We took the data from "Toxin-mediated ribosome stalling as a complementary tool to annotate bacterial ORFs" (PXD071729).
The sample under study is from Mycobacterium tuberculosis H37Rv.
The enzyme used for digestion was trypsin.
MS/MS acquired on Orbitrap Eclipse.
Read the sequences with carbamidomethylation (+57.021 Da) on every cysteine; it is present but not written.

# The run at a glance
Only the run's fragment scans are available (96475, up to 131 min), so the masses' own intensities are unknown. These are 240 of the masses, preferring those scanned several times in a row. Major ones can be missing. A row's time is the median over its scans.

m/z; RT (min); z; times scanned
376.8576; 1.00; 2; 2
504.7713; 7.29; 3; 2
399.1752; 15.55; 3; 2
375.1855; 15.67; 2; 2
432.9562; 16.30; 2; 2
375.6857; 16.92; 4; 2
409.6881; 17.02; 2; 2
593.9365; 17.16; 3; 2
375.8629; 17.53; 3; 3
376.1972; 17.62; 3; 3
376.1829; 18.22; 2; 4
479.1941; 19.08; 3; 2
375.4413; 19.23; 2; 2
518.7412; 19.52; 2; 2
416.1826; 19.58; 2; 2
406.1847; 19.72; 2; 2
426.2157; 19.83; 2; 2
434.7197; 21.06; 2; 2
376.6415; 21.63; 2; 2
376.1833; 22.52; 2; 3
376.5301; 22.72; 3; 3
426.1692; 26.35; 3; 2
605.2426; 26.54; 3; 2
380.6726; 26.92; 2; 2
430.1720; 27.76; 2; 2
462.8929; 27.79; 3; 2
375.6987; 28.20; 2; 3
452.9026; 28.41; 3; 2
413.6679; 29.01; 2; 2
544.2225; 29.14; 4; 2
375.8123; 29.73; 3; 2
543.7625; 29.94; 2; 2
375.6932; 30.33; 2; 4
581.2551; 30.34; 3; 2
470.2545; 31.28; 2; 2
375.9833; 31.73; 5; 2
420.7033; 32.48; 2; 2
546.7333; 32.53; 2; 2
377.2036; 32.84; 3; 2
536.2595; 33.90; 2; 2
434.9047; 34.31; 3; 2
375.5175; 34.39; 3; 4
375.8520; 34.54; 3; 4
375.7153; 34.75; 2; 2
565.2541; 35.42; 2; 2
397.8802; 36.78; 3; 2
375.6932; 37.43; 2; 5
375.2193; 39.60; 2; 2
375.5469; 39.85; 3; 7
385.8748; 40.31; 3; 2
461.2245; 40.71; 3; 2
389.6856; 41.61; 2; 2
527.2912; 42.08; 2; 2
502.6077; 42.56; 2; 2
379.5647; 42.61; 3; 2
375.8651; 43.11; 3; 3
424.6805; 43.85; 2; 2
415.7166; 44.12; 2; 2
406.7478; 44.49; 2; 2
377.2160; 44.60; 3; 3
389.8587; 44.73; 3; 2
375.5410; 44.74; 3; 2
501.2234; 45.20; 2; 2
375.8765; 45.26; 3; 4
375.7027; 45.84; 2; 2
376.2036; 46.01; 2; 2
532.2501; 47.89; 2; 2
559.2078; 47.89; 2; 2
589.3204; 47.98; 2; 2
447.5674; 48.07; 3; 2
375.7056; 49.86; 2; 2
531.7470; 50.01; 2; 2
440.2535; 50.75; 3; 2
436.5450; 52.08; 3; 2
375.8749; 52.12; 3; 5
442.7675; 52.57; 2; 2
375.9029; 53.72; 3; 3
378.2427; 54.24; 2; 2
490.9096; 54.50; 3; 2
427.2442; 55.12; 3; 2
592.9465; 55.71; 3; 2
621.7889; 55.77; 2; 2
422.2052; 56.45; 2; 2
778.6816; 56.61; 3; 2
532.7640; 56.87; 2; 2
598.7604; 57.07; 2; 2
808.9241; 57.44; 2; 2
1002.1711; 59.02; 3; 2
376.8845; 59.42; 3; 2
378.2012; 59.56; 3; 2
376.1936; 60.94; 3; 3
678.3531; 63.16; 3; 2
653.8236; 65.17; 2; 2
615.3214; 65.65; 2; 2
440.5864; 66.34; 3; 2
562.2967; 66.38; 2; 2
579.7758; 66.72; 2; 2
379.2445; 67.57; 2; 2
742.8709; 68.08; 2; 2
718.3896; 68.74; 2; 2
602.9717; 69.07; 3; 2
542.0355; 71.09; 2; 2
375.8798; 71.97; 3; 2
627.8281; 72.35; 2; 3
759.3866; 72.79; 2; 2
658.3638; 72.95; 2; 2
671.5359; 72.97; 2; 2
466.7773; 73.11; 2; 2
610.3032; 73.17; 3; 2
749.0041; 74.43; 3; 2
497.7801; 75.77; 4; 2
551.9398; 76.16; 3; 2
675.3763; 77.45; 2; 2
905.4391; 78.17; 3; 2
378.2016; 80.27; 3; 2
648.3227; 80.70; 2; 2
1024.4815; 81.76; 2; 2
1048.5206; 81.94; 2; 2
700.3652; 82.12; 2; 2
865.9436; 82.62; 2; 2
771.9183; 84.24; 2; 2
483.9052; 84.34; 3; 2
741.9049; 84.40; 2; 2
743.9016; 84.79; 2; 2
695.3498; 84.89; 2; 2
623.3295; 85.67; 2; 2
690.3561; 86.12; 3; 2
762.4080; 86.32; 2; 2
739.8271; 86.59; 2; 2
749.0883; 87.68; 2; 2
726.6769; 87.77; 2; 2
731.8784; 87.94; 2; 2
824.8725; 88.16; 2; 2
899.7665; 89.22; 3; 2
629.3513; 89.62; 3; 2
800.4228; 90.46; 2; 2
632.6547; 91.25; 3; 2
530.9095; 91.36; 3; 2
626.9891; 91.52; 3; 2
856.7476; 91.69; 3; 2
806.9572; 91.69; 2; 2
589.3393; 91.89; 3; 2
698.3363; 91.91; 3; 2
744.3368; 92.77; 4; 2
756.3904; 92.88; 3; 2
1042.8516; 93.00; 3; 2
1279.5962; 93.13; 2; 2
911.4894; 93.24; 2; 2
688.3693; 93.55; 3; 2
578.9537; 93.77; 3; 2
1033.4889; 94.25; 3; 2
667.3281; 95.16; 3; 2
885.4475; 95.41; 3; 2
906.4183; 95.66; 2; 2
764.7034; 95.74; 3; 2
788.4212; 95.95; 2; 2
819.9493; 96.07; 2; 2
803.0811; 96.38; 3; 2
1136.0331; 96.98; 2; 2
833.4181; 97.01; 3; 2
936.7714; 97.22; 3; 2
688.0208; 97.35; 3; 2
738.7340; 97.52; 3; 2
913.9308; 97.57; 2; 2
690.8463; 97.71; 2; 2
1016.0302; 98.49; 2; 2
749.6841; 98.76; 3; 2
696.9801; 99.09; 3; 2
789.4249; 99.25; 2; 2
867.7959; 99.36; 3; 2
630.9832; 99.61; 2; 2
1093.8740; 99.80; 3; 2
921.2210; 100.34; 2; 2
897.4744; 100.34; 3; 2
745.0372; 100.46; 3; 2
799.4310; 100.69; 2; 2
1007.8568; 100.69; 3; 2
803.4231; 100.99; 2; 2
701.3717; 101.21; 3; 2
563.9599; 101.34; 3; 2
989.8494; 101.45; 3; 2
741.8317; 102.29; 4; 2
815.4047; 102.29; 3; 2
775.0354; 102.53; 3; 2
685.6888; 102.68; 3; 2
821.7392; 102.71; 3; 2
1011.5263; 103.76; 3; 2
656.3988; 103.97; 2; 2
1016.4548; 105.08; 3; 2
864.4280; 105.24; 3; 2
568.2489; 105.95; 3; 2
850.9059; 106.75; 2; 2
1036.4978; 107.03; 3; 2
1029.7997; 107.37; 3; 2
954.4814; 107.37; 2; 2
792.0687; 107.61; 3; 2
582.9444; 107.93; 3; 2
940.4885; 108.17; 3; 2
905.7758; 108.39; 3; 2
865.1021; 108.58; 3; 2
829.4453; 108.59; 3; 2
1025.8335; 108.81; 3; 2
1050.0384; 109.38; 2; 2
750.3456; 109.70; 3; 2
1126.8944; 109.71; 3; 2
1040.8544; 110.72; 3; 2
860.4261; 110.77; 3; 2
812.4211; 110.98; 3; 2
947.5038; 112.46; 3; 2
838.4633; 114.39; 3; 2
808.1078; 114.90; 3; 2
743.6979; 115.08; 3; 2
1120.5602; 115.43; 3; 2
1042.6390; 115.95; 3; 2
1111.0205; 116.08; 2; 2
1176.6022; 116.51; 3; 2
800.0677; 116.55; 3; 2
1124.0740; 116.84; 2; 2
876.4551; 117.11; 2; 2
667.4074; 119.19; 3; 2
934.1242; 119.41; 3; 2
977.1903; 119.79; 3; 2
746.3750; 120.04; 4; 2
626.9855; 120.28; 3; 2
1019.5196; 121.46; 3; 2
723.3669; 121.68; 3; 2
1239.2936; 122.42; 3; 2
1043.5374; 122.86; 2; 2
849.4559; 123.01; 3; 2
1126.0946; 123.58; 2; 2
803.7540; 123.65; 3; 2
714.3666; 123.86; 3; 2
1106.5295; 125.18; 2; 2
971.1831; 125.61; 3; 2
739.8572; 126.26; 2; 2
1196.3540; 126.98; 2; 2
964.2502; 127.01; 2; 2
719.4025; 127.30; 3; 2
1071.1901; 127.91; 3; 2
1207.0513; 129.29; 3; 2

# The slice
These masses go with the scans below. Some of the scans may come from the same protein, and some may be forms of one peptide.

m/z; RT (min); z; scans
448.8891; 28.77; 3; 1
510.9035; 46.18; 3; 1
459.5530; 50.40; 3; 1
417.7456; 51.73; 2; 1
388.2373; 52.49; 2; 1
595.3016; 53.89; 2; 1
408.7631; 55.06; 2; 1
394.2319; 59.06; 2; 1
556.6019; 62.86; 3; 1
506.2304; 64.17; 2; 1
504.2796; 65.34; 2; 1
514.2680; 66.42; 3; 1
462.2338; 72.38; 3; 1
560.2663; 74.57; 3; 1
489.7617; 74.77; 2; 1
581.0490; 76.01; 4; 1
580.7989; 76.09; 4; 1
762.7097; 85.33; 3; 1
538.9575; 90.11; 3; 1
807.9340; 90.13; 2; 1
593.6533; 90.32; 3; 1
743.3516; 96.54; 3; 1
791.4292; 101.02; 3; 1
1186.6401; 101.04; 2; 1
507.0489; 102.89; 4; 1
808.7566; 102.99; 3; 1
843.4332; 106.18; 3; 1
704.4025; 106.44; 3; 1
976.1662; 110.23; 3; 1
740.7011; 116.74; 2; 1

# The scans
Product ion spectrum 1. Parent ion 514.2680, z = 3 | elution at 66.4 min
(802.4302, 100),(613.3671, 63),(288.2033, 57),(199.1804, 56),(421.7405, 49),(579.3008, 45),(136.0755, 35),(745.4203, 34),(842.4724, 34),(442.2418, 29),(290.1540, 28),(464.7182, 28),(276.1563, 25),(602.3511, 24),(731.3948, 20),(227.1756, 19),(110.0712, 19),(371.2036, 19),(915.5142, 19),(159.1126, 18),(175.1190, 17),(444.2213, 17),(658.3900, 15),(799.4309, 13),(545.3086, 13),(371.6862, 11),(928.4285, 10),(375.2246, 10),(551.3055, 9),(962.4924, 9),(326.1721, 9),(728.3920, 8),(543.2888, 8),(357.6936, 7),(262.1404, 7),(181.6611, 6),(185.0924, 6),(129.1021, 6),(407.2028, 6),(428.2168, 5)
Fragment assignments: 110.0712 [imm H], 136.0755 [imm Y], 175.1190 [y1], 288.2033 [y2], 290.1540 [b5²⁺], 326.1721 [int DPL], 371.2036 [b3], 371.6862 [b6²⁺], 407.2028 [b7²⁺], 442.2418 [b4], 464.7182 [b8²⁺], 551.3055 [a5], 579.3008 [b5], 613.3671 [y5], 728.3920 [y6], 799.4309 [y7], 928.4285 [b8], 962.4924 [y8]
ID: RVDAHYADPLDLR
Reliability: secure
Could also be: none in contention
Source protein: Uncharacterized protein Rv2567 (Rv2567, P9WL97) (or a close relative)
Likely also present: LLAEGGLIDK (2+, m/z 514.80): 227.1756 [b2], 262.1404 [y2], 375.2246 [y3], 602.3511 [y6], 731.3948 [y7], 802.4302 [y8], 915.5142 [y9]

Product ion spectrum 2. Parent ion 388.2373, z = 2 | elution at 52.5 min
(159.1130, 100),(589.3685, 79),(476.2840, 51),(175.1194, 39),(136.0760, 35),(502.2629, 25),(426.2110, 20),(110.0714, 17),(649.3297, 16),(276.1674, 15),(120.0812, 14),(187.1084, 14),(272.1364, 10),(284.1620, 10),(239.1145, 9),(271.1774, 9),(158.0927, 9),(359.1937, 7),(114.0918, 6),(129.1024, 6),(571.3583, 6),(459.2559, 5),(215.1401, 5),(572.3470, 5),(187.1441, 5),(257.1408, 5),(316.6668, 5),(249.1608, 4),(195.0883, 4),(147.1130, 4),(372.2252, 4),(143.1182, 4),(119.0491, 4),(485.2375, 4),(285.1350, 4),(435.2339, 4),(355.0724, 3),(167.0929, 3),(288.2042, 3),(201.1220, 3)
Fragment assignments: 158.0927 [y1-NH3], 159.1130 [a2], 175.1194 [y1], 187.1084 [b2], 187.1441 [int TL-CO], 201.1220 [int IS], 215.1401 [int TL], 271.1774 [y2-NH3], 288.2042 [y2], 372.2252 [y3-NH3], 459.2559 [y4-NH3], 476.2840 [y4], 571.3583 [y5-H2O], 572.3470 [y5-NH3], 589.3685 [y5]
ID: SVISTLR
Reliability: probable
Could also be: none in contention
Source protein: Probable long-chain-fatty-acid--AMP ligase FadD30 (fadD30, P9WQ57)

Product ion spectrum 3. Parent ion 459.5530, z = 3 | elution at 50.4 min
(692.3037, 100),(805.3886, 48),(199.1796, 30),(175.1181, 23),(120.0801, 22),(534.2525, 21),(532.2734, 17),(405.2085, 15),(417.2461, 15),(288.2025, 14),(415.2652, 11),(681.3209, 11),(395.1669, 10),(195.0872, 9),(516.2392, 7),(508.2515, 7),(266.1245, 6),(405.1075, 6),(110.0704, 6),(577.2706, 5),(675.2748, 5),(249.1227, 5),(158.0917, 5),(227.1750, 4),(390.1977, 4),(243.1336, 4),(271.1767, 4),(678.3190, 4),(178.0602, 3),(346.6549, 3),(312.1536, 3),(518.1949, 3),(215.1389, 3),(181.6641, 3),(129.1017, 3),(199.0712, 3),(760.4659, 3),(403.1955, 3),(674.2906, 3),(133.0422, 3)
Fragment assignments: 110.0704 [imm H], 120.0801 [imm F], 158.0917 [y1-NH3], 175.1181 [y1], 195.0872 [b2], 266.1245 [b3], 395.1669 [b4], 405.2085 [y3], 508.2515 [b5], 516.2392 [y4-H2O], 534.2525 [y4], 577.2706 [b6-H2O], 678.3190 [b7-H2O], 681.3209 [y5]
ID: GHAELSTFETER
Reliability: secure
Could also be: none in contention
Source protein: Probable long-chain-fatty-acid--AMP ligase FadD30 (fadD30, P9WQ57)
Likely also present: ILCDEIR (2+, m/z 459.74): 227.1750 [b2], 288.2025 [y2], 417.2461 [y3], 532.2734 [y4], 692.3037 [y5], 805.3886 [y6]

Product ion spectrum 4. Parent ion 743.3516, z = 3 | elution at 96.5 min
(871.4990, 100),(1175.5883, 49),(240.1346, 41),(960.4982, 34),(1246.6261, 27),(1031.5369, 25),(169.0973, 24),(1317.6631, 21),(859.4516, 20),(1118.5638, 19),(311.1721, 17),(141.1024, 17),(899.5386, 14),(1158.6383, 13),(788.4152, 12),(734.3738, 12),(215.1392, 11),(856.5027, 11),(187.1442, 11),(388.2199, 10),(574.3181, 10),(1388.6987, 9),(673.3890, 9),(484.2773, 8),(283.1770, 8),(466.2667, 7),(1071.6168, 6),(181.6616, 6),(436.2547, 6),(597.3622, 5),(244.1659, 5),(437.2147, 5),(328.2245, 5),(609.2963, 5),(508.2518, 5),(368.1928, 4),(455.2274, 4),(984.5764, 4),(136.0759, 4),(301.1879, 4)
Fragment assignments: 899.5386 [y9], 1158.6383 [y11]
ID: HQQDTDESECVPVLMAALGK
Reliability: uncertain
Could also be: TGYTDDAGQTFVGAANRDGRR - outside chance
Another sequence also explains some of the peaks.
Source protein: Uncharacterized protein Rv2567 (Rv2567, P9WL97) (or a close relative), if the peptide is right

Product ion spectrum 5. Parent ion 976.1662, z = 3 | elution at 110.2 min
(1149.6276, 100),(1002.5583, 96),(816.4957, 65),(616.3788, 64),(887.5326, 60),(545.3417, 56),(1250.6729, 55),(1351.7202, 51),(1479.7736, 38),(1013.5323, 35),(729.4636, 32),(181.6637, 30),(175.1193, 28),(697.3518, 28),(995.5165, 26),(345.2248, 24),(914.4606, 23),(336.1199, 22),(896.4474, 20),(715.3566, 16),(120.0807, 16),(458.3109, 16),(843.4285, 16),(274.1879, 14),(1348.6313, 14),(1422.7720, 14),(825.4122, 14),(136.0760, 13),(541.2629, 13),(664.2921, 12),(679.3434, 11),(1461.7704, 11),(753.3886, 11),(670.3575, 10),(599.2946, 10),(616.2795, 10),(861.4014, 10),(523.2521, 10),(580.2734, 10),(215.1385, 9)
Fragment assignments: 120.0807 [imm F], 136.0760 [imm Y], 175.1193 [y1], 215.1385 [a2], 274.1879 [y2], 336.1199 [int YDG], 345.2248 [y3], 458.3109 [y4], 541.2629 [b6-H2O], 545.3417 [y5], 616.3788 [y6], 697.3518 [b8-H2O], 715.3566 [b8], 729.4636 [y7], 816.4957 [y8], 825.4122 [b9-H2O], 843.4285 [b9], 887.5326 [y9], 896.4474 [b10-H2O], 914.4606 [b10], 995.5165 [b11-H2O], 1002.5583 [y10], 1013.5323 [b11], 1149.6276 [y11], 1250.6729 [y12], 1348.6313 [b14], 1351.7202 [y13], 1422.7720 [y14], 1461.7704 [y15-H2O], 1479.7736 [y15]
ID: ELTGGTGVQAVYDGVGATTFDASLASLAVR
Reliability: secure
Could also be: none in contention
Source protein: Probable quinone reductase Qor (NADPH:quinone reductase) (Zeta-crystallin homolog protein) (qor, O53146)

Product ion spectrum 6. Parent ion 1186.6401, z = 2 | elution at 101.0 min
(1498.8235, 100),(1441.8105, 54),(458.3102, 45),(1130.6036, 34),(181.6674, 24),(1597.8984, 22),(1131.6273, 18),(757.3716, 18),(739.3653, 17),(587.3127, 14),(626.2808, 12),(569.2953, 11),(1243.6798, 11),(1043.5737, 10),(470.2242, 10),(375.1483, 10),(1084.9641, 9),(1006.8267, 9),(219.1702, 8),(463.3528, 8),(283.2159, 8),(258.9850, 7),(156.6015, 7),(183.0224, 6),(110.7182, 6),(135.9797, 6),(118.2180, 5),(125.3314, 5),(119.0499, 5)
Fragment assignments: 375.1483 [int SGET], 458.3102 [y4], 757.3716 [b8-H2O], 1043.5737 [y10], 1130.6036 [y11], 1243.6798 [y12], 1441.8105 [y14], 1498.8235 [y15], 1597.8984 [y16]
ID: STVSGETLVGPTLSSAQLADLAVR
Reliability: probable
Could also be: none in contention
Source protein: Uncharacterized protein Rv2567 (Rv2567, P9WL97) (or a close relative)

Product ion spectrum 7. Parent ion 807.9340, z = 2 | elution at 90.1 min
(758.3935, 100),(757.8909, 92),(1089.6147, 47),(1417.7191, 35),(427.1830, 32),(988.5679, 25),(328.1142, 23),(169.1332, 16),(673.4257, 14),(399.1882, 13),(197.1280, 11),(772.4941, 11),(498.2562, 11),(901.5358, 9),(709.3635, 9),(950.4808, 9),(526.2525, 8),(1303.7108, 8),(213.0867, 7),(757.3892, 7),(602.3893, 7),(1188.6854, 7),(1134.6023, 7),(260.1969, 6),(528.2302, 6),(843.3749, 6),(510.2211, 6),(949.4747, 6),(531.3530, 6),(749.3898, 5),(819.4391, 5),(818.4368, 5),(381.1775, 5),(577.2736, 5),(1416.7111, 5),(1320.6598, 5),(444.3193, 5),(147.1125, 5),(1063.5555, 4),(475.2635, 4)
Fragment assignments: 147.1125 [y1], 169.1332 [a2], 197.1280 [b2], 213.0867 [int PD], 260.1969 [y2], 328.1142 [int PDD], 399.1882 [a4], 427.1830 [b4], 444.3193 [y4], 498.2562 [a5], 526.2525 [b5], 528.2302 [int PDDVT], 531.3530 [y5], 602.3893 [y6], 673.4257 [y7], 749.3898 [y15-H2O²⁺], 758.3935 [y15²⁺], 772.4941 [y8], 843.3749 [b8], 901.5358 [y9], 988.5679 [y10], 1089.6147 [y11], 1188.6854 [y12], 1303.7108 [y13]
ID: VPDDVTSEVAASALLK
Reliability: secure
Could also be: none in contention
Source protein: Probable quinone reductase Qor (NADPH:quinone reductase) (Zeta-crystallin homolog protein) (qor, O53146)
Likely also present: VPPGEALMTLEAQTR (2+, m/z 806.92): 475.2635 [y4], 818.4368 [y7], 949.4747 [y8], 1416.7111 [y13]

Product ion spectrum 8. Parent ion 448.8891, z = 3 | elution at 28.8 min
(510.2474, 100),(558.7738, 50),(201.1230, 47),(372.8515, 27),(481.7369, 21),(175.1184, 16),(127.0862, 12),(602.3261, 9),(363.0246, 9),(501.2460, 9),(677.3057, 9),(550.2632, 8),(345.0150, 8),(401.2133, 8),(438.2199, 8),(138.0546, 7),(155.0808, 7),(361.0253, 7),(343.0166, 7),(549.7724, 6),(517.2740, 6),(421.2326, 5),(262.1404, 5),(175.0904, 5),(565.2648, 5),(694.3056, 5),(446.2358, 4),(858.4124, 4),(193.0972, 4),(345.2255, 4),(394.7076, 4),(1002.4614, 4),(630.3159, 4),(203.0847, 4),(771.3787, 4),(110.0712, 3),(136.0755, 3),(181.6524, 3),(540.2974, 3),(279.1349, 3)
Fragment assignments: 127.0862 [int PG-CO], 155.0808 [int PG], 175.1184 [y1], 201.1230 [a2], 372.8515 [y11³⁺], 394.7076 [y7²⁺], 401.2133 [y3], 438.2199 [y8²⁺], 481.7369 [y9²⁺], 501.2460 [y10-H2O²⁺], 510.2474 [y10²⁺], 549.7724 [y11-H2O²⁺], 550.2632 [y11-NH3²⁺], 558.7738 [y11²⁺], 771.3787 [y7-NH3], 858.4124 [y8-NH3], 1002.4614 [y10-NH3]
ID: DLPGSSGSSRPER
Reliability: secure
Could also be: none in contention
Source protein: Uncharacterized protein Rv2567 (Rv2567, P9WL97) (or a close relative)

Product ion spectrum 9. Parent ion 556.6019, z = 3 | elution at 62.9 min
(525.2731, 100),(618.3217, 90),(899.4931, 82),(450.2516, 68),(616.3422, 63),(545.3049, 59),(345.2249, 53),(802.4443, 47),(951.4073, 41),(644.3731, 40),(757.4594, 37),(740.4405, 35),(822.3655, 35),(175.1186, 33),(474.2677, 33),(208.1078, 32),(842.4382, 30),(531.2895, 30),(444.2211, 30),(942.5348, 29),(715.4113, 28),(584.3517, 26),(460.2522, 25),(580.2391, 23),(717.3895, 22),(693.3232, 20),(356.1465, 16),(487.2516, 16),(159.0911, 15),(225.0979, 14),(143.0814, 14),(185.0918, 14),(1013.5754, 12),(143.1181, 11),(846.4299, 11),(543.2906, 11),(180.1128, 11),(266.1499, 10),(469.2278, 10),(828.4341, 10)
Fragment assignments: 175.1186 [y1], 225.0979 [b2], 266.1499 [y5²⁺], 345.2249 [y3], 356.1465 [int PEE], 460.2522 [y4], 469.2278 [int PEEL], 531.2895 [y5], 580.2391 [b5], 618.3217 [y6], 693.3232 [b6], 717.3895 [y7], 822.3655 [b7], 846.4299 [y8], 951.4073 [b8]
ID: SHPEELEEVSADGLR
Reliability: secure
Could also be: none in contention
Source protein: Uncharacterized protein Rv2567 (Rv2567, P9WL97) (or a close relative)

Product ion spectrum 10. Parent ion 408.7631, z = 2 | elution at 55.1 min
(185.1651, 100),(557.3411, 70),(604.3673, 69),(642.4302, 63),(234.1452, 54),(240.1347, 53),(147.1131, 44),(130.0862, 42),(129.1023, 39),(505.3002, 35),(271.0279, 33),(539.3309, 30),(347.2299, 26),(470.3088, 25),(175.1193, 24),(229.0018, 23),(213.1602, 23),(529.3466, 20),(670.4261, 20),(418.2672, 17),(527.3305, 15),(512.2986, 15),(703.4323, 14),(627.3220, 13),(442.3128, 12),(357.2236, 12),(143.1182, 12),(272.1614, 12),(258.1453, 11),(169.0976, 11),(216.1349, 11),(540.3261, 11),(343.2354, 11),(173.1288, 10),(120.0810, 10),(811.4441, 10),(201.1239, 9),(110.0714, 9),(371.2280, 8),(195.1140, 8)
Fragment assignments: 129.1023 [y1-H2O], 130.0862 [y1-NH3], 147.1131 [y1], 185.1651 [a2], 201.1239 [y4-NH3²⁺], 213.1602 [b2], 216.1349 [y2-H2O], 234.1452 [y2], 240.1347 [int VSA-H2O], 258.1453 [int VSA], 272.1614 [int SAL], 347.2299 [y3], 371.2280 [int VSAL], 418.2672 [y4], 505.3002 [y5], 604.3673 [y6], 703.4323 [y7]
ID: LVVSALSK
Reliability: secure
Could also be: none in contention
Source protein: Probable long-chain-fatty-acid--AMP ligase FadD30 (fadD30, P9WQ57)
Likely also present: RISLSLK (2+, m/z 408.77): 357.2236 [b3], 470.3088 [b4], 557.3411 [b5], 670.4261 [b6]

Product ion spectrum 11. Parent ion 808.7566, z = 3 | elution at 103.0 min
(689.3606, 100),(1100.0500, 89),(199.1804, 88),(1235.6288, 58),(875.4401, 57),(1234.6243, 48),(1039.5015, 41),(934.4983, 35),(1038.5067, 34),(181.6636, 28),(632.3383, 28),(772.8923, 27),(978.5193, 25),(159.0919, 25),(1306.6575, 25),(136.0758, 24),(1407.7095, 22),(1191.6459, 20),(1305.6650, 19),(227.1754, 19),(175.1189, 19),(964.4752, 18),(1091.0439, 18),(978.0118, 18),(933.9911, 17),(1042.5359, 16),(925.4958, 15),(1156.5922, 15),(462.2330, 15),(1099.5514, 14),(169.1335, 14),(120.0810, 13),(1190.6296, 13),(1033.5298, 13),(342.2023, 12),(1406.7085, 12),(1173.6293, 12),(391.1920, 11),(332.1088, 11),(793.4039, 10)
Fragment assignments: 136.0758 [imm Y], 159.0919 [imm W], 175.1189 [y1], 199.1804 [a2], 227.1754 [b2], 332.1088 [int DES], 342.2023 [b3], 391.1920 [y3], 462.2330 [y4], 632.3383 [y6], 689.3606 [y7], 875.4401 [y8], 933.9911 [y17²⁺], 934.4983 [y17²⁺+i], 1033.5298 [y19-NH3²⁺], 1038.5067 [y9], 1039.5015 [y9+i], 1091.0439 [y20-NH3²⁺], 1099.5514 [y20²⁺], 1190.6296 [b11], 1234.6243 [y11], 1235.6288 [y11+i], 1305.6650 [y12], 1306.6575 [y12+i], 1406.7085 [y13]
ID: LLDESPLLHTAPVYWGGIASER
Reliability: secure
Could also be: none in contention
Source protein: Uncharacterized protein Rv2567 (Rv2567, P9WL97) (or a close relative)

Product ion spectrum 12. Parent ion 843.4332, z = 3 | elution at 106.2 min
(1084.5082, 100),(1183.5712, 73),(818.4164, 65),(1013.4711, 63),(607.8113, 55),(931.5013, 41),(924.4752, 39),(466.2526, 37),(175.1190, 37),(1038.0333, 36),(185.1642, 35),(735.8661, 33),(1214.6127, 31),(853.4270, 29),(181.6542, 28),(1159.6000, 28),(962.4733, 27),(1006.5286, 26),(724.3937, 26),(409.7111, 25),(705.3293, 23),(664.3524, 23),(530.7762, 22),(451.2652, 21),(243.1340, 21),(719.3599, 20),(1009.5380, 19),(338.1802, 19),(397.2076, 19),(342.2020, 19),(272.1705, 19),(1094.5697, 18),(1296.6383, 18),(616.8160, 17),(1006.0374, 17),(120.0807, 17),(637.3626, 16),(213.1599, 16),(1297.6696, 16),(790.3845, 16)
Fragment assignments: 175.1190 [y1], 185.1642 [int LV-CO], 213.1599 [int LV], 243.1340 [int IE], 338.1802 [y2], 409.7111 [b8²⁺], 451.2652 [y3], 466.2526 [b9²⁺], 530.7762 [b10²⁺], 607.8113 [b12-H2O²⁺], 616.8160 [b12²⁺], 637.3626 [y5], 664.3524 [b13-H2O²⁺], 705.3293 [b7], 724.3937 [y6], 790.3845 [y14-H2O²⁺], 818.4164 [b8], 853.4270 [y7], 931.5013 [b9], 1013.4711 [y8], 1084.5082 [y9], 1183.5712 [y10], 1214.6127 [b12-H2O], 1296.6383 [y11]
ID: HPAAEQAIIEATLVACESSVIYR
Reliability: secure
Could also be: none in contention
Source protein: Uncharacterized protein Rv2567 (Rv2567, P9WL97) (or a close relative)

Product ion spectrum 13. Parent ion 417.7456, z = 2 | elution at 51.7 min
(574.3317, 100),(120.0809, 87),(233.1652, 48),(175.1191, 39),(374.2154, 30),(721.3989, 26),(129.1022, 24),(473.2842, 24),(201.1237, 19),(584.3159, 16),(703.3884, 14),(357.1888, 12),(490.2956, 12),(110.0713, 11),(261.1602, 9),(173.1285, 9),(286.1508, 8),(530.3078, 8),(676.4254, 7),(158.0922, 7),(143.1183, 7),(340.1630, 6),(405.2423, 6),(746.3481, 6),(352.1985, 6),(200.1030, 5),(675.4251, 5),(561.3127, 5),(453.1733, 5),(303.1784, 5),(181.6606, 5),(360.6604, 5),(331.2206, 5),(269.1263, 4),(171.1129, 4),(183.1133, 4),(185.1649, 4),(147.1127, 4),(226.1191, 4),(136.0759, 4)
Fragment assignments: 120.0809 [imm F], 143.1183 [int VA-CO], 158.0922 [y1-NH3], 171.1129 [int VA], 173.1285 [int TV-CO], 175.1191 [y1], 183.1133 [int TV-H2O], 200.1030 [int AQ], 201.1237 [int TV], 233.1652 [a2], 261.1602 [b2], 286.1508 [y2-NH3], 303.1784 [y2], 352.1985 [y6-H2O²⁺], 357.1888 [y3-NH3], 374.2154 [y3], 473.2842 [y4], 574.3317 [y5], 703.3884 [y6-H2O], 721.3989 [y6]
ID: LFTVAQR
Reliability: secure
Could also be: none in contention
Source protein: Uncharacterized protein Rv2567 (Rv2567, P9WL97) (or a close relative)

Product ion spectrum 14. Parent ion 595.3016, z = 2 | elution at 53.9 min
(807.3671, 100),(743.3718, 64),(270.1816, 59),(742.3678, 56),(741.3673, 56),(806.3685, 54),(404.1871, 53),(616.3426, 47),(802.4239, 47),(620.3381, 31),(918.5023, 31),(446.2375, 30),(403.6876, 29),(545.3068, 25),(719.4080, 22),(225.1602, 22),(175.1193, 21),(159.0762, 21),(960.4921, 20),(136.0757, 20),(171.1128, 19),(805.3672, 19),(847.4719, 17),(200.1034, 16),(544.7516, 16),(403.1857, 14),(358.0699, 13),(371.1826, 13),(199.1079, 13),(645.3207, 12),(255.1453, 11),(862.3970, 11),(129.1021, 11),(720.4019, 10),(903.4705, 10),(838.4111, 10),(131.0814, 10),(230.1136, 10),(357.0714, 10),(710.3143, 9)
Fragment assignments: 131.0814 [a2], 159.0762 [b2], 175.1193 [y1], 230.1136 [b3], 255.1453 [y2-NH3], 446.2375 [y4], 545.3068 [y5], 616.3426 [y6], 802.4239 [y7], 903.4705 [y8], 960.4921 [y9]
ID: TGAGTWAVSSPR
Reliability: secure
Could also be: none in contention
Source protein: Uncharacterized protein Rv2567 (Rv2567, P9WL97) (or a close relative)

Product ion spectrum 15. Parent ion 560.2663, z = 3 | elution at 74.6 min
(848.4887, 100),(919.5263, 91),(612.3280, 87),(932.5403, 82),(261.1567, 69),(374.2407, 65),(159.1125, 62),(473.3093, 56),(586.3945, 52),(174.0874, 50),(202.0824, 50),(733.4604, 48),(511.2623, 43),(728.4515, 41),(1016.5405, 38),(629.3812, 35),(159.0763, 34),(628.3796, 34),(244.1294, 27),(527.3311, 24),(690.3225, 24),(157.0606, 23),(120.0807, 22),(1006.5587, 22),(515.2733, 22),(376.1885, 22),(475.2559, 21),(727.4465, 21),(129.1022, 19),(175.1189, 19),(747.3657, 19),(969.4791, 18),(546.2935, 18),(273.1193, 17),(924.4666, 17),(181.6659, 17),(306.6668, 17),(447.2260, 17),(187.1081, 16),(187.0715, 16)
Fragment assignments: 159.0763 [a2], 175.1189 [y1], 187.0715 [b2], 306.6668 [y5²⁺], 515.2733 [y4], 612.3280 [y5], 690.3225 [y12²⁺], 969.4791 [y8]
ID: DALTGDHDLEPGPWR
Reliability: probable
Could also be: none in contention
Source protein: Uncharacterized protein Rv2567 (Rv2567, P9WL97) (or a close relative)
Likely also present: NSADFLVINK (2+, m/z 560.80): 202.0824 [b2], 261.1567 [y2], 273.1193 [b3], 374.2407 [y3], 473.3093 [y4], 586.3945 [y5], 733.4604 [y6], 747.3657 [b7], 848.4887 [y7], 919.5263 [y8], 1006.5587 [y9]

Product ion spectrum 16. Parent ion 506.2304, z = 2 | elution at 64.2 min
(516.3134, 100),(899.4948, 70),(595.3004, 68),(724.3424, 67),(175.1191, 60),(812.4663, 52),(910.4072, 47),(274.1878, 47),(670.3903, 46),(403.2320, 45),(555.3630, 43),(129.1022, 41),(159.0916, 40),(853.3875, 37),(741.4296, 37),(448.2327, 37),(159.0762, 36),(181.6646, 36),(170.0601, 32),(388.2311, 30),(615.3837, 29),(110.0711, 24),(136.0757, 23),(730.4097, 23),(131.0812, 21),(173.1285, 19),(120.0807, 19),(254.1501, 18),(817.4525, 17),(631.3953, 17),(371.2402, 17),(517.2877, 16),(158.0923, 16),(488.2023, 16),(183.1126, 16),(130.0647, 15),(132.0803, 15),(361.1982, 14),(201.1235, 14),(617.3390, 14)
Fragment assignments: 120.0807 [imm F], 131.0812 [a2], 158.0923 [y1-NH3], 159.0762 [b2], 159.0916 [imm W], 175.1191 [y1], 361.1982 [y2], 448.2327 [y3], 595.3004 [y4], 724.3424 [y5], 853.3875 [y6], 910.4072 [y7]
ID: TGEEFSWR
Reliability: secure
Could also be: none in contention
Source protein: Probable quinone reductase Qor (NADPH:quinone reductase) (Zeta-crystallin homolog protein) (qor, O53146)
Likely also present: ISAADALPVR (2+, m/z 506.79): 201.1235 [b2], 274.1878 [y2], 371.2402 [y3], 555.3630 [y5], 670.3903 [y6], 741.4296 [y7], 812.4663 [y8], 899.4948 [y9]

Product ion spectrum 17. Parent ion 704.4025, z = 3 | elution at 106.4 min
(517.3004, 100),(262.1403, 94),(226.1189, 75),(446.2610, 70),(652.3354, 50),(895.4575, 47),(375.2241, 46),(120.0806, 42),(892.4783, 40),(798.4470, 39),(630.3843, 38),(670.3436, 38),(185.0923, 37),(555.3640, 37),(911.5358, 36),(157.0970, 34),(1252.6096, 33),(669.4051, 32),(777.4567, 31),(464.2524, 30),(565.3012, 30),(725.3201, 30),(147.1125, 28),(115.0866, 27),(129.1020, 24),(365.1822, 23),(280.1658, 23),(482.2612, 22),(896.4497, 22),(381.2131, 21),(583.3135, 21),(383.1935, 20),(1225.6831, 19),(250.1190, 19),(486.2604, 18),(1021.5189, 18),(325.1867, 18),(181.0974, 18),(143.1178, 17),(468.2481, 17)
Fragment assignments: 555.3640 [y5], 669.4051 [y6], 798.4470 [y7], 911.5358 [y8], 1225.6831 [y12]
ID: GTVTVVNTLGSGILENPGLLR selected as M+1
Reliability: probable
Could also be: none in contention
Source protein: Uncharacterized protein Rv2567 (Rv2567, P9WL97) (or a close relative)

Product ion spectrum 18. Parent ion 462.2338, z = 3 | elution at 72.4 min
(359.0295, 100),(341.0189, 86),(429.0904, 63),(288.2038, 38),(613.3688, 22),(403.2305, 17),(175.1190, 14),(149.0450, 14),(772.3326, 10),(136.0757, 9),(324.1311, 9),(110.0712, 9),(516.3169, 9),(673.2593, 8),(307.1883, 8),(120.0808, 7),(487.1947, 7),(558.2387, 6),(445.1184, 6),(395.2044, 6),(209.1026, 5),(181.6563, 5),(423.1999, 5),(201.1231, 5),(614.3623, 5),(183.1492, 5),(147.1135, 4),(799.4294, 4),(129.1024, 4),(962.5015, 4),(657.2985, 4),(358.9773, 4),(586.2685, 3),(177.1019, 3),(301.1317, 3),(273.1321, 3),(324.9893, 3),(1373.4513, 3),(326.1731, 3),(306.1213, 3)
Relative to scan 1, this peptide measures about 156.10 Da lighter. Shared peaks include scan 1's y1, y2, y5, y7 and y8. Shifted by that mass: that scan's b5 to 423.1999 (b4 here), b8 to 772.3326 (b7 here).
Fragment assignments: 110.0712 [imm H], 136.0757 [imm Y], 175.1190 [y1], 288.2038 [y2], 307.1883 [y5²⁺], 324.1311 [int DAH], 326.1731 [int DPL], 395.2044 [a4], 403.2305 [y3], 423.1999 [b4], 487.1947 [int DAHY], 516.3169 [y4], 586.2685 [b5], 613.3688 [y5], 657.2985 [b6], 772.3326 [b7], 799.4294 [y7], 962.5015 [y8]
ID: VDAHYADPLDLR
Reliability: secure
Could also be: none in contention
Source protein: Uncharacterized protein Rv2567 (Rv2567, P9WL97) (or a close relative)

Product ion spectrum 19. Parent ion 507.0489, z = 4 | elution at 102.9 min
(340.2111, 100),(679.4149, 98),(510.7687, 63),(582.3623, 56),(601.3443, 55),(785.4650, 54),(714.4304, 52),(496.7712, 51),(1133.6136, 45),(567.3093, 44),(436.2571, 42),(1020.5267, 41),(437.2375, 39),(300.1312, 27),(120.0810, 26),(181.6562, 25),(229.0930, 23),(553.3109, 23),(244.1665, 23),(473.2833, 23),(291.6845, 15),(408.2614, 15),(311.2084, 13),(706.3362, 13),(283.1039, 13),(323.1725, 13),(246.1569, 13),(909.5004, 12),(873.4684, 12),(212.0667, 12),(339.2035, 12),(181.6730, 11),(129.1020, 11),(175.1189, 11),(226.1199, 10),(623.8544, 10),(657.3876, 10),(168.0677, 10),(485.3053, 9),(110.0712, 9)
Fragment assignments: 110.0712 [imm H], 120.0810 [imm F], 129.1020 [y1-H2O], 226.1199 [int PGA], 244.1665 [y2], 291.6845 [y6²⁺], 323.1725 [int PPGA], 339.2035 [int PGAL], 340.2111 [y7²⁺], 436.2571 [int PPGAL], 437.2375 [b8²⁺], 485.3053 [y5], 510.7687 [b9²⁺], 567.3093 [b10²⁺], 582.3623 [y6], 623.8544 [b11²⁺], 657.3876 [b6], 679.4149 [y7], 873.4684 [b8], 1020.5267 [b9], 1133.6136 [b10]
ID: LHGLHVTDFLLVPPGALPK selected as M+1
Reliability: secure
Could also be: none in contention
Source protein: Probable long-chain-fatty-acid--AMP ligase FadD30 (fadD30, P9WQ57)

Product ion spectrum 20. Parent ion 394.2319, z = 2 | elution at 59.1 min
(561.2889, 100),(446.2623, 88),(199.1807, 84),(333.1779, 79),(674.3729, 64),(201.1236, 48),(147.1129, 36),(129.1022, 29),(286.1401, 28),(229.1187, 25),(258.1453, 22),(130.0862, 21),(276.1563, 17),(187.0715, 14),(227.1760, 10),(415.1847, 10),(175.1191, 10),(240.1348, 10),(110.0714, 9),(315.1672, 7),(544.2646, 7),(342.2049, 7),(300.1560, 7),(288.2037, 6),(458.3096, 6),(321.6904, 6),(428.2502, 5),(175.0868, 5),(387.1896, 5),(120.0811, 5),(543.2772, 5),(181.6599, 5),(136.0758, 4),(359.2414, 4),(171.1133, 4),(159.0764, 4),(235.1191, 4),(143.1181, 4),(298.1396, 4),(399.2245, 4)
Fragment assignments: 129.1022 [y1-H2O], 130.0862 [y1-NH3], 143.1181 [int LG-CO], 147.1129 [y1], 159.0764 [int GE-CO], 171.1133 [int LG], 187.0715 [int GE], 199.1807 [a2], 201.1236 [int LD-CO], 227.1760 [b2], 229.1187 [int LD], 258.1453 [y2-H2O], 276.1563 [y2], 286.1401 [int DLG], 300.1560 [int LGE], 315.1672 [y3-H2O], 333.1779 [y3], 342.2049 [b3], 399.2245 [int LDLG], 415.1847 [int DLGE], 428.2502 [y4-H2O], 446.2623 [y4], 543.2772 [y5-H2O], 544.2646 [y5-NH3], 561.2889 [y5], 674.3729 [y6]
ID: LLDLGEK
Reliability: secure
Could also be: none in contention
Source protein: Methyltransferase (Rv3528c, I6YGE4)

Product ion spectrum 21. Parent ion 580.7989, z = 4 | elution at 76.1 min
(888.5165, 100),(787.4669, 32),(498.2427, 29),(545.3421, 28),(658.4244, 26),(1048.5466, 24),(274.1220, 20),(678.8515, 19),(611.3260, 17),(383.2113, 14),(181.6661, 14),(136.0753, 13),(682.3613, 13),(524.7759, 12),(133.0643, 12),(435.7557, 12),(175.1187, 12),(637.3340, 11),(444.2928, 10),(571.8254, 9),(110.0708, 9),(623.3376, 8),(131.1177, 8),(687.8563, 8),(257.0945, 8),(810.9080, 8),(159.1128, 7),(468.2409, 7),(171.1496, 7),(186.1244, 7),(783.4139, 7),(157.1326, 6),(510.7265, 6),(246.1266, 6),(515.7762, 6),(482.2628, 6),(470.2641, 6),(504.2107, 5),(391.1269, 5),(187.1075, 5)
Fragment assignments: 110.0708 [imm H], 136.0753 [imm Y], 159.1128 [a2], 175.1187 [y1], 187.1075 [b2], 383.2113 [y3], 498.2427 [y4], 611.3260 [y5], 637.3340 [b12²⁺], 678.8515 [b13-H2O²⁺], 682.3613 [y6], 687.8563 [b13²⁺], 783.4139 [y7], 810.9080 [b15-H2O²⁺]
ID: SVVHSLIDHDGITYTAIDAHR
Reliability: probable
Could also be: none in contention
Source protein: Uncharacterized protein Rv2567 (Rv2567, P9WL97) (or a close relative)
Likely also present: ICTEITGLVR (2+, m/z 581.32): 274.1220 [b2], 444.2928 [y4], 504.2107 [b4], 545.3421 [y5], 658.4244 [y6], 787.4669 [y7], 888.5165 [y8], 1048.5466 [y9]

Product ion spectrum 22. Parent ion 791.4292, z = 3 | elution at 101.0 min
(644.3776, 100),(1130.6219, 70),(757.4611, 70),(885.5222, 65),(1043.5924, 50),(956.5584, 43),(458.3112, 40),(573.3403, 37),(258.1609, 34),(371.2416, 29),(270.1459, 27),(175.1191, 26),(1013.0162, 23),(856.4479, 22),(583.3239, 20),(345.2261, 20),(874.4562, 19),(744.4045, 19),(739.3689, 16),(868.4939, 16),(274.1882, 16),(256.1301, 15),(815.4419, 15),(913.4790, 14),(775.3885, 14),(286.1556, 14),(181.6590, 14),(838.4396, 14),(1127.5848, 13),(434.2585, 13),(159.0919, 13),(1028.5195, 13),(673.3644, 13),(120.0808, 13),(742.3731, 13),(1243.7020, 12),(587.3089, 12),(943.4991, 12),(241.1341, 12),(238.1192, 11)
Same neutral mass as scan 6, at another charge and at about the same time. Shared peaks include scan 6's y4, y10, y11 and y12.
Fragment assignments: 175.1191 [y1], 238.1192 [int GPT-H2O], 256.1301 [int GPT], 270.1459 [b3-H2O], 274.1882 [y2], 345.2261 [y3], 434.2585 [y8-H2O²⁺], 458.3112 [y4], 573.3403 [y5], 644.3776 [y6], 757.4611 [y7], 775.3885 [b8], 856.4479 [b9-H2O], 868.4939 [y8-NH3], 874.4562 [b9], 885.5222 [y8], 913.4790 [b10-H2O], 956.5584 [y9], 1028.5195 [b11], 1043.5924 [y10], 1130.6219 [y11], 1243.7020 [y12]
ID: STVSGETLVGPTLSSAQLADLAVR
Reliability: secure
Could also be: none in contention
Source protein: Uncharacterized protein Rv2567 (Rv2567, P9WL97) (or a close relative)

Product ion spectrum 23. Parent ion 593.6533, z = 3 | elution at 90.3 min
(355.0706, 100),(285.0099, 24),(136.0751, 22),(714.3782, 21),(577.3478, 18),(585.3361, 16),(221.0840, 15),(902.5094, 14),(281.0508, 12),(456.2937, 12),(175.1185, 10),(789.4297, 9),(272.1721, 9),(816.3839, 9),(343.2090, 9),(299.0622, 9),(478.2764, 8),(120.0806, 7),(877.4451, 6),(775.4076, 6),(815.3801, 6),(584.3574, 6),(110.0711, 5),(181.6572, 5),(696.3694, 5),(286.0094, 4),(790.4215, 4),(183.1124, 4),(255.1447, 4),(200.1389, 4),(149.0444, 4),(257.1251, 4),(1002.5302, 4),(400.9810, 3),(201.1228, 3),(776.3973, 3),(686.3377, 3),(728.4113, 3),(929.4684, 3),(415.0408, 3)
Fragment assignments: 110.0711 [imm H], 136.0751 [imm Y], 175.1185 [y1], 255.1447 [y2-NH3], 272.1721 [y2], 343.2090 [y3], 456.2937 [y4], 478.2764 [b5], 577.3478 [b6], 585.3361 [y5], 696.3694 [y6-H2O], 714.3782 [y6], 789.4297 [b8], 877.4451 [y7], 902.5094 [b9]
ID: VVAHAVPDLYEELAPR
Reliability: secure
Could also be: none in contention
Source protein: Uncharacterized protein Rv2567 (Rv2567, P9WL97) (or a close relative)

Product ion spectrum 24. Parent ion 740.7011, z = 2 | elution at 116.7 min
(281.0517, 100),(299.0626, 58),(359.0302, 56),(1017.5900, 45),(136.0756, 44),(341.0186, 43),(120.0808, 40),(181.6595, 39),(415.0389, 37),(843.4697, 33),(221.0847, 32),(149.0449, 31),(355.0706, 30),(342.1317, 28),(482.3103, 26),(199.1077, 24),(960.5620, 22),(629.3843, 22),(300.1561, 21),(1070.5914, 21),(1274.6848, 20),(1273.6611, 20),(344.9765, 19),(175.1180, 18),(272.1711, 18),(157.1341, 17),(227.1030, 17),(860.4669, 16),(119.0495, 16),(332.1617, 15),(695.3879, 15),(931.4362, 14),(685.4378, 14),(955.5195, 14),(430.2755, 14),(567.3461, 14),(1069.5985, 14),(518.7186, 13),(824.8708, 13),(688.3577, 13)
Fragment assignments: no assignments
ID: unknown

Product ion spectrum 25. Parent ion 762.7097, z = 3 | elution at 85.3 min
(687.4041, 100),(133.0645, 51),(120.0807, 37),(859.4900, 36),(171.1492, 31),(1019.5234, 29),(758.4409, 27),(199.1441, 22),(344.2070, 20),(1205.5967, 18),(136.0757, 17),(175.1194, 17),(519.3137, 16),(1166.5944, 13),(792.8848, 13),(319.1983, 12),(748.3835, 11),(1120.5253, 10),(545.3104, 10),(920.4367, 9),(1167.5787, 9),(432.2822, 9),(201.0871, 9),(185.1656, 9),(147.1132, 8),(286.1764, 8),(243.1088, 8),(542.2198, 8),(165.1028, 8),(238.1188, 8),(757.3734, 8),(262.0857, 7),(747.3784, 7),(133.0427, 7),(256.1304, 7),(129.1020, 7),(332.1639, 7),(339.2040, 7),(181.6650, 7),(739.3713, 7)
Fragment assignments: 120.0807 [imm F], 129.1020 [y1-H2O], 133.0427 [imm C(cam)], 136.0757 [imm Y], 147.1132 [y1], 171.1492 [a2], 199.1441 [b2], 201.0871 [int AE], 238.1188 [int PAS-H2O], 243.1088 [int ANG], 256.1304 [int PAS], 262.0857 [int CT], 286.1764 [b3], 319.1983 [y3], 339.2040 [b4-H2O], 344.2070 [y7²⁺], 432.2822 [y4], 519.3137 [y5], 687.4041 [y7], 739.3713 [b9-H2O], 758.4409 [y8], 859.4900 [y9], 1019.5234 [y10], 1120.5253 [b12], 1166.5944 [y11]
ID: VVSASANGAYAEFCTAPASLTAK
Reliability: secure
Could also be: none in contention
Source protein: Probable quinone reductase Qor (NADPH:quinone reductase) (Zeta-crystallin homolog protein) (qor, O53146)

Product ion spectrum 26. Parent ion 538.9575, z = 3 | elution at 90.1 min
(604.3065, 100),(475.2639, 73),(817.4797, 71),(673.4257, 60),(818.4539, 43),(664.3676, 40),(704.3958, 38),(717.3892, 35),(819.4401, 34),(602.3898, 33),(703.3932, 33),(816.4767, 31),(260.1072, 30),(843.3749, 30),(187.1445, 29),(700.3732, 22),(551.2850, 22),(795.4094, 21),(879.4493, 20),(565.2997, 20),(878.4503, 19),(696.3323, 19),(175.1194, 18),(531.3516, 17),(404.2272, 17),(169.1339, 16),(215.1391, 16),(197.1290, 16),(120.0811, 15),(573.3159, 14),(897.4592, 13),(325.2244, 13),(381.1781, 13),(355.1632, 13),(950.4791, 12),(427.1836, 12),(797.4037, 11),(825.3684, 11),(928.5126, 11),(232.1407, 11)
The same neutral mass as scan 7, in a different charge state and at about the same time. Recurring here: that scan's b2, b4, b8, y5, y6 and y7.
Fragment assignments: 169.1339 [a2], 187.1445 [y3²⁺], 197.1290 [b2], 427.1836 [b4], 531.3516 [y5], 602.3898 [y6], 673.4257 [y7], 825.3684 [b8-H2O], 843.3749 [b8]
ID: VPDDVTSEVAASALLK
Reliability: probable
Could also be: none in contention
Source protein: Probable quinone reductase Qor (NADPH:quinone reductase) (Zeta-crystallin homolog protein) (qor, O53146)
Likely also present: VPPGEALMTLEAQTR (3+, m/z 538.28): 175.1194 [y1], 404.2272 [y3], 475.2639 [y4], 551.2850 [b6], 604.3065 [y5], 664.3676 [b7], 717.3892 [y6], 795.4094 [b8]

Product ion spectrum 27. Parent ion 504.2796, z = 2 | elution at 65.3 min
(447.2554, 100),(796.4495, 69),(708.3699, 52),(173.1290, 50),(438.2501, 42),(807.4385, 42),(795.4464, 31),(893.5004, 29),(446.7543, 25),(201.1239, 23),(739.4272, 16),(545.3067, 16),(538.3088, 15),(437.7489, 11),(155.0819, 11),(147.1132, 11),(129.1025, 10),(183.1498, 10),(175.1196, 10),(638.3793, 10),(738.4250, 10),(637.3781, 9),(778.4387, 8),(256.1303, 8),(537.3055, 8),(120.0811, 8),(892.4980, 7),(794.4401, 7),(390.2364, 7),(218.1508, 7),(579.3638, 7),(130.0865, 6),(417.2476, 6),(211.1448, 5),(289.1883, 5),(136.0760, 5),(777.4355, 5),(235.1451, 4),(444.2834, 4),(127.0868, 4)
Fragment assignments: 136.0760 [imm Y], 173.1290 [a2], 175.1196 [y1], 201.1239 [b2], 417.2476 [y3], 545.3067 [y4], 708.3699 [y5], 807.4385 [y6]
ID: SLVYQLER
Reliability: secure
Could also be: none in contention
Source protein: Uncharacterized protein Rv2567 (Rv2567, P9WL97) (or a close relative)
Likely also present: LPGTVFTAAK (2+, m/z 502.79): 147.1132 [y1], 211.1448 [b2], 218.1508 [y2], 289.1883 [y3], 390.2364 [y4], 537.3055 [y5], 794.4401 [y8]

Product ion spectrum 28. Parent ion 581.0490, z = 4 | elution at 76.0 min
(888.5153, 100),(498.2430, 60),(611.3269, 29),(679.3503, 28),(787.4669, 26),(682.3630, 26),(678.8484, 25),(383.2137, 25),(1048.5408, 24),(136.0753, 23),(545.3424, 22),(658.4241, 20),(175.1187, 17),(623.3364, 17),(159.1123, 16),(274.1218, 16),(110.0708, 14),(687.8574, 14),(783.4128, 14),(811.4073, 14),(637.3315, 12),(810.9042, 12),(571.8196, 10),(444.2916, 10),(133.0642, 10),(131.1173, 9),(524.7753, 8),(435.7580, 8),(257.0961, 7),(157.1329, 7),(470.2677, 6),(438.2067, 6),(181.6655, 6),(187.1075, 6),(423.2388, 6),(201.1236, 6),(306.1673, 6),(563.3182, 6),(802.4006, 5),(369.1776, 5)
Fragment assignments: 110.0708 [imm H], 136.0753 [imm Y], 159.1123 [a2], 175.1187 [y1], 187.1075 [b2], 201.1236 [int SL], 306.1673 [y5²⁺], 383.2137 [y3], 423.2388 [b4], 498.2430 [y4], 611.3269 [y5], 637.3315 [b12²⁺], 678.8484 [b13-H2O²⁺], 679.3503 [b13-H2O²⁺+i], 682.3630 [y6], 687.8574 [b13²⁺], 783.4128 [y7], 810.9042 [b15-H2O²⁺], 811.4073 [b15-H2O²⁺+i]
ID: SVVHSLIDHDGITYTAIDAHR selected as M+1
Reliability: secure
Could also be: none in contention
Source protein: Uncharacterized protein Rv2567 (Rv2567, P9WL97) (or a close relative)

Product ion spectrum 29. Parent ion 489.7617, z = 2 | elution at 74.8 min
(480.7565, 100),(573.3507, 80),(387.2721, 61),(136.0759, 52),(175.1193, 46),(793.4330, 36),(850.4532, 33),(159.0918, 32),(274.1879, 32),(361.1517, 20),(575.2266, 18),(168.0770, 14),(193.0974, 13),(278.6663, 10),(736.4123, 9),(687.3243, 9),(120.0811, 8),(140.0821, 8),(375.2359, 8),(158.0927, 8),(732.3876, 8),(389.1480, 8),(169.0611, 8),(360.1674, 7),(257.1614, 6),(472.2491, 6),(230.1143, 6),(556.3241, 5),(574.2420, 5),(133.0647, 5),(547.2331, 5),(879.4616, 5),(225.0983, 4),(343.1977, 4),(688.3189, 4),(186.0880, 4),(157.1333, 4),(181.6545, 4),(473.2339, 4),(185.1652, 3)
Fragment assignments: 136.0759 [imm Y], 158.0927 [a2], 159.0918 [imm W], 168.0770 [b2-H2O], 169.0611 [b2-NH3], 175.1193 [y1], 186.0880 [b2], 225.0983 [b3-H2O], 257.1614 [y2-NH3], 274.1879 [y2], 278.6663 [y4-NH3²⁺], 387.2721 [y3], 389.1480 [b4-NH3], 480.7565 [precursor-H2O²⁺], 556.3241 [y4-NH3], 573.3507 [y4], 574.2420 [b5-H2O], 575.2266 [b5-NH3], 687.3243 [b6-H2O], 688.3189 [b6-NH3], 736.4123 [y5], 793.4330 [y6], 850.4532 [y7]
ID: QGGYWLVR
Reliability: secure
Could also be: none in contention
Source protein: Methyltransferase (Rv3528c, I6YGE4)

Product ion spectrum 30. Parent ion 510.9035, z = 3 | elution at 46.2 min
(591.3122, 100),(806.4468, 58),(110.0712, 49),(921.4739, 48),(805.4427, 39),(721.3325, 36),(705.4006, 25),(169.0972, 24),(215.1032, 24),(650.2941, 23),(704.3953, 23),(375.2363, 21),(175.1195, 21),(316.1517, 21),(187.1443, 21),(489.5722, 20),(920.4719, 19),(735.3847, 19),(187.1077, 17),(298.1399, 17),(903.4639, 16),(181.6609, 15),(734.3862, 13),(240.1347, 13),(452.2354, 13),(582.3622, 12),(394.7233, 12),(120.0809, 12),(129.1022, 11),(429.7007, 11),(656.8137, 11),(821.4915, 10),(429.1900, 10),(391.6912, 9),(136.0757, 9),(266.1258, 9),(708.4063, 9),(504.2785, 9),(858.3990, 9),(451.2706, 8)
Fragment assignments: 110.0712 [imm H], 120.0809 [imm F], 175.1195 [y1], 266.1258 [b2], 375.2363 [y3], 429.7007 [y7²⁺], 489.5722 [precursor-CH4SO³⁺], 650.2941 [y5], 721.3325 [y6], 858.3990 [y7]
ID: HQLFM[Oxidation]HACDLSR
Reliability: secure
Could also be: none in contention
Source protein: Uncharacterized protein Rv2567 (Rv2567, P9WL97) (or a close relative)
Likely also present: VDTISEVTR (2+, m/z 510.27): 215.1032 [b2], 316.1517 [b3], 504.2785 [y4], 591.3122 [y5], 704.3953 [y6], 805.4427 [y7], 920.4719 [y8]

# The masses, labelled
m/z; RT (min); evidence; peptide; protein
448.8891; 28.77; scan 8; DLPGSSGSSRPER; Rv2567 (or a close relative)
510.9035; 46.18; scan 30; HQLFM[Oxidation]HACDLSR; Rv2567 (or a close relative)
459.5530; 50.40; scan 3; GHAELSTFETER; fadD30
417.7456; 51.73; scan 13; LFTVAQR; Rv2567 (or a close relative)
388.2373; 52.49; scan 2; SVISTLR; fadD30
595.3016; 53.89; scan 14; TGAGTWAVSSPR; Rv2567 (or a close relative)
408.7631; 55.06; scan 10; LVVSALSK; fadD30
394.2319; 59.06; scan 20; LLDLGEK; Methyltransferase (I6YGE4)
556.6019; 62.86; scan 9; SHPEELEEVSADGLR; Rv2567 (or a close relative)
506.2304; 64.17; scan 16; TGEEFSWR; qor
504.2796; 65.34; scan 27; SLVYQLER; Rv2567 (or a close relative)
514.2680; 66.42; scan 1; RVDAHYADPLDLR; Rv2567 (or a close relative)
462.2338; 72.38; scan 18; VDAHYADPLDLR; Rv2567 (or a close relative)
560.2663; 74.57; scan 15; DALTGDHDLEPGPWR; Rv2567 (or a close relative)
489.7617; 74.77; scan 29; QGGYWLVR; Methyltransferase (I6YGE4)
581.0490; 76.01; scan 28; SVVHSLIDHDGITYTAIDAHR selected as M+1; Rv2567 (or a close relative)
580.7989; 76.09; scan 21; SVVHSLIDHDGITYTAIDAHR; Rv2567 (or a close relative)
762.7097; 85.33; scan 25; VVSASANGAYAEFCTAPASLTAK; qor
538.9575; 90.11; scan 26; VPDDVTSEVAASALLK; qor
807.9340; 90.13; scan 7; VPDDVTSEVAASALLK; qor
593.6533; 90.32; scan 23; VVAHAVPDLYEELAPR; Rv2567 (or a close relative)
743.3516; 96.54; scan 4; HQQDTDESECVPVLMAALGK (uncertain); Rv2567 (or a close relative), if the peptide is right
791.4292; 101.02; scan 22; STVSGETLVGPTLSSAQLADLAVR; Rv2567 (or a close relative)
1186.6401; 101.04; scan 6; STVSGETLVGPTLSSAQLADLAVR; Rv2567 (or a close relative)
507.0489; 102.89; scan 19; LHGLHVTDFLLVPPGALPK selected as M+1; fadD30
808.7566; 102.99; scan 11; LLDESPLLHTAPVYWGGIASER; Rv2567 (or a close relative)
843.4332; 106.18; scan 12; HPAAEQAIIEATLVACESSVIYR; Rv2567 (or a close relative)
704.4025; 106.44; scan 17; GTVTVVNTLGSGILENPGLLR selected as M+1; Rv2567 (or a close relative)
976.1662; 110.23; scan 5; ELTGGTGVQAVYDGVGATTFDASLASLAVR; qor
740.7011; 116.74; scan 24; unlabelled; -

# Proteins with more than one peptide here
- Scans 1, 6, 8, 9, 11, 12, 13, 14, 15, 17, 18, 21, 22, 23, 27, 28 and 30: 15 peptides of Uncharacterized protein Rv2567 (Rv2567, P9WL97). These scans cover residues 75-110, 180-191, 219-234, 316-328, 345-365, 374-395, 409-432, 468-474, 529-540, 739-761, 786-793, 800-812 and 824-838 of its 884 residues. Each could also come from a close relative. Scan 4 may belong here too.
- Scans 2, 3, 10 and 19: 4 peptides of Probable long-chain-fatty-acid--AMP ligase FadD30 (fadD30, P9WQ57). These scans cover residues 2-8, 360-371 and 532-558 of its 585 residues.
- Scans 5, 7, 16, 25 and 26: 4 peptides of Probable quinone reductase Qor (NADPH:quinone reductase) (Zeta-crystallin homolog protein) (qor, O53146). These scans cover residues 87-125, 206-235 and 275-282 of its 328 residues.
- Scans 20 and 29: 2 peptides of Methyltransferase (Rv3528c, I6YGE4). These scans cover residues 8-15 and 146-152 of its 237 residues.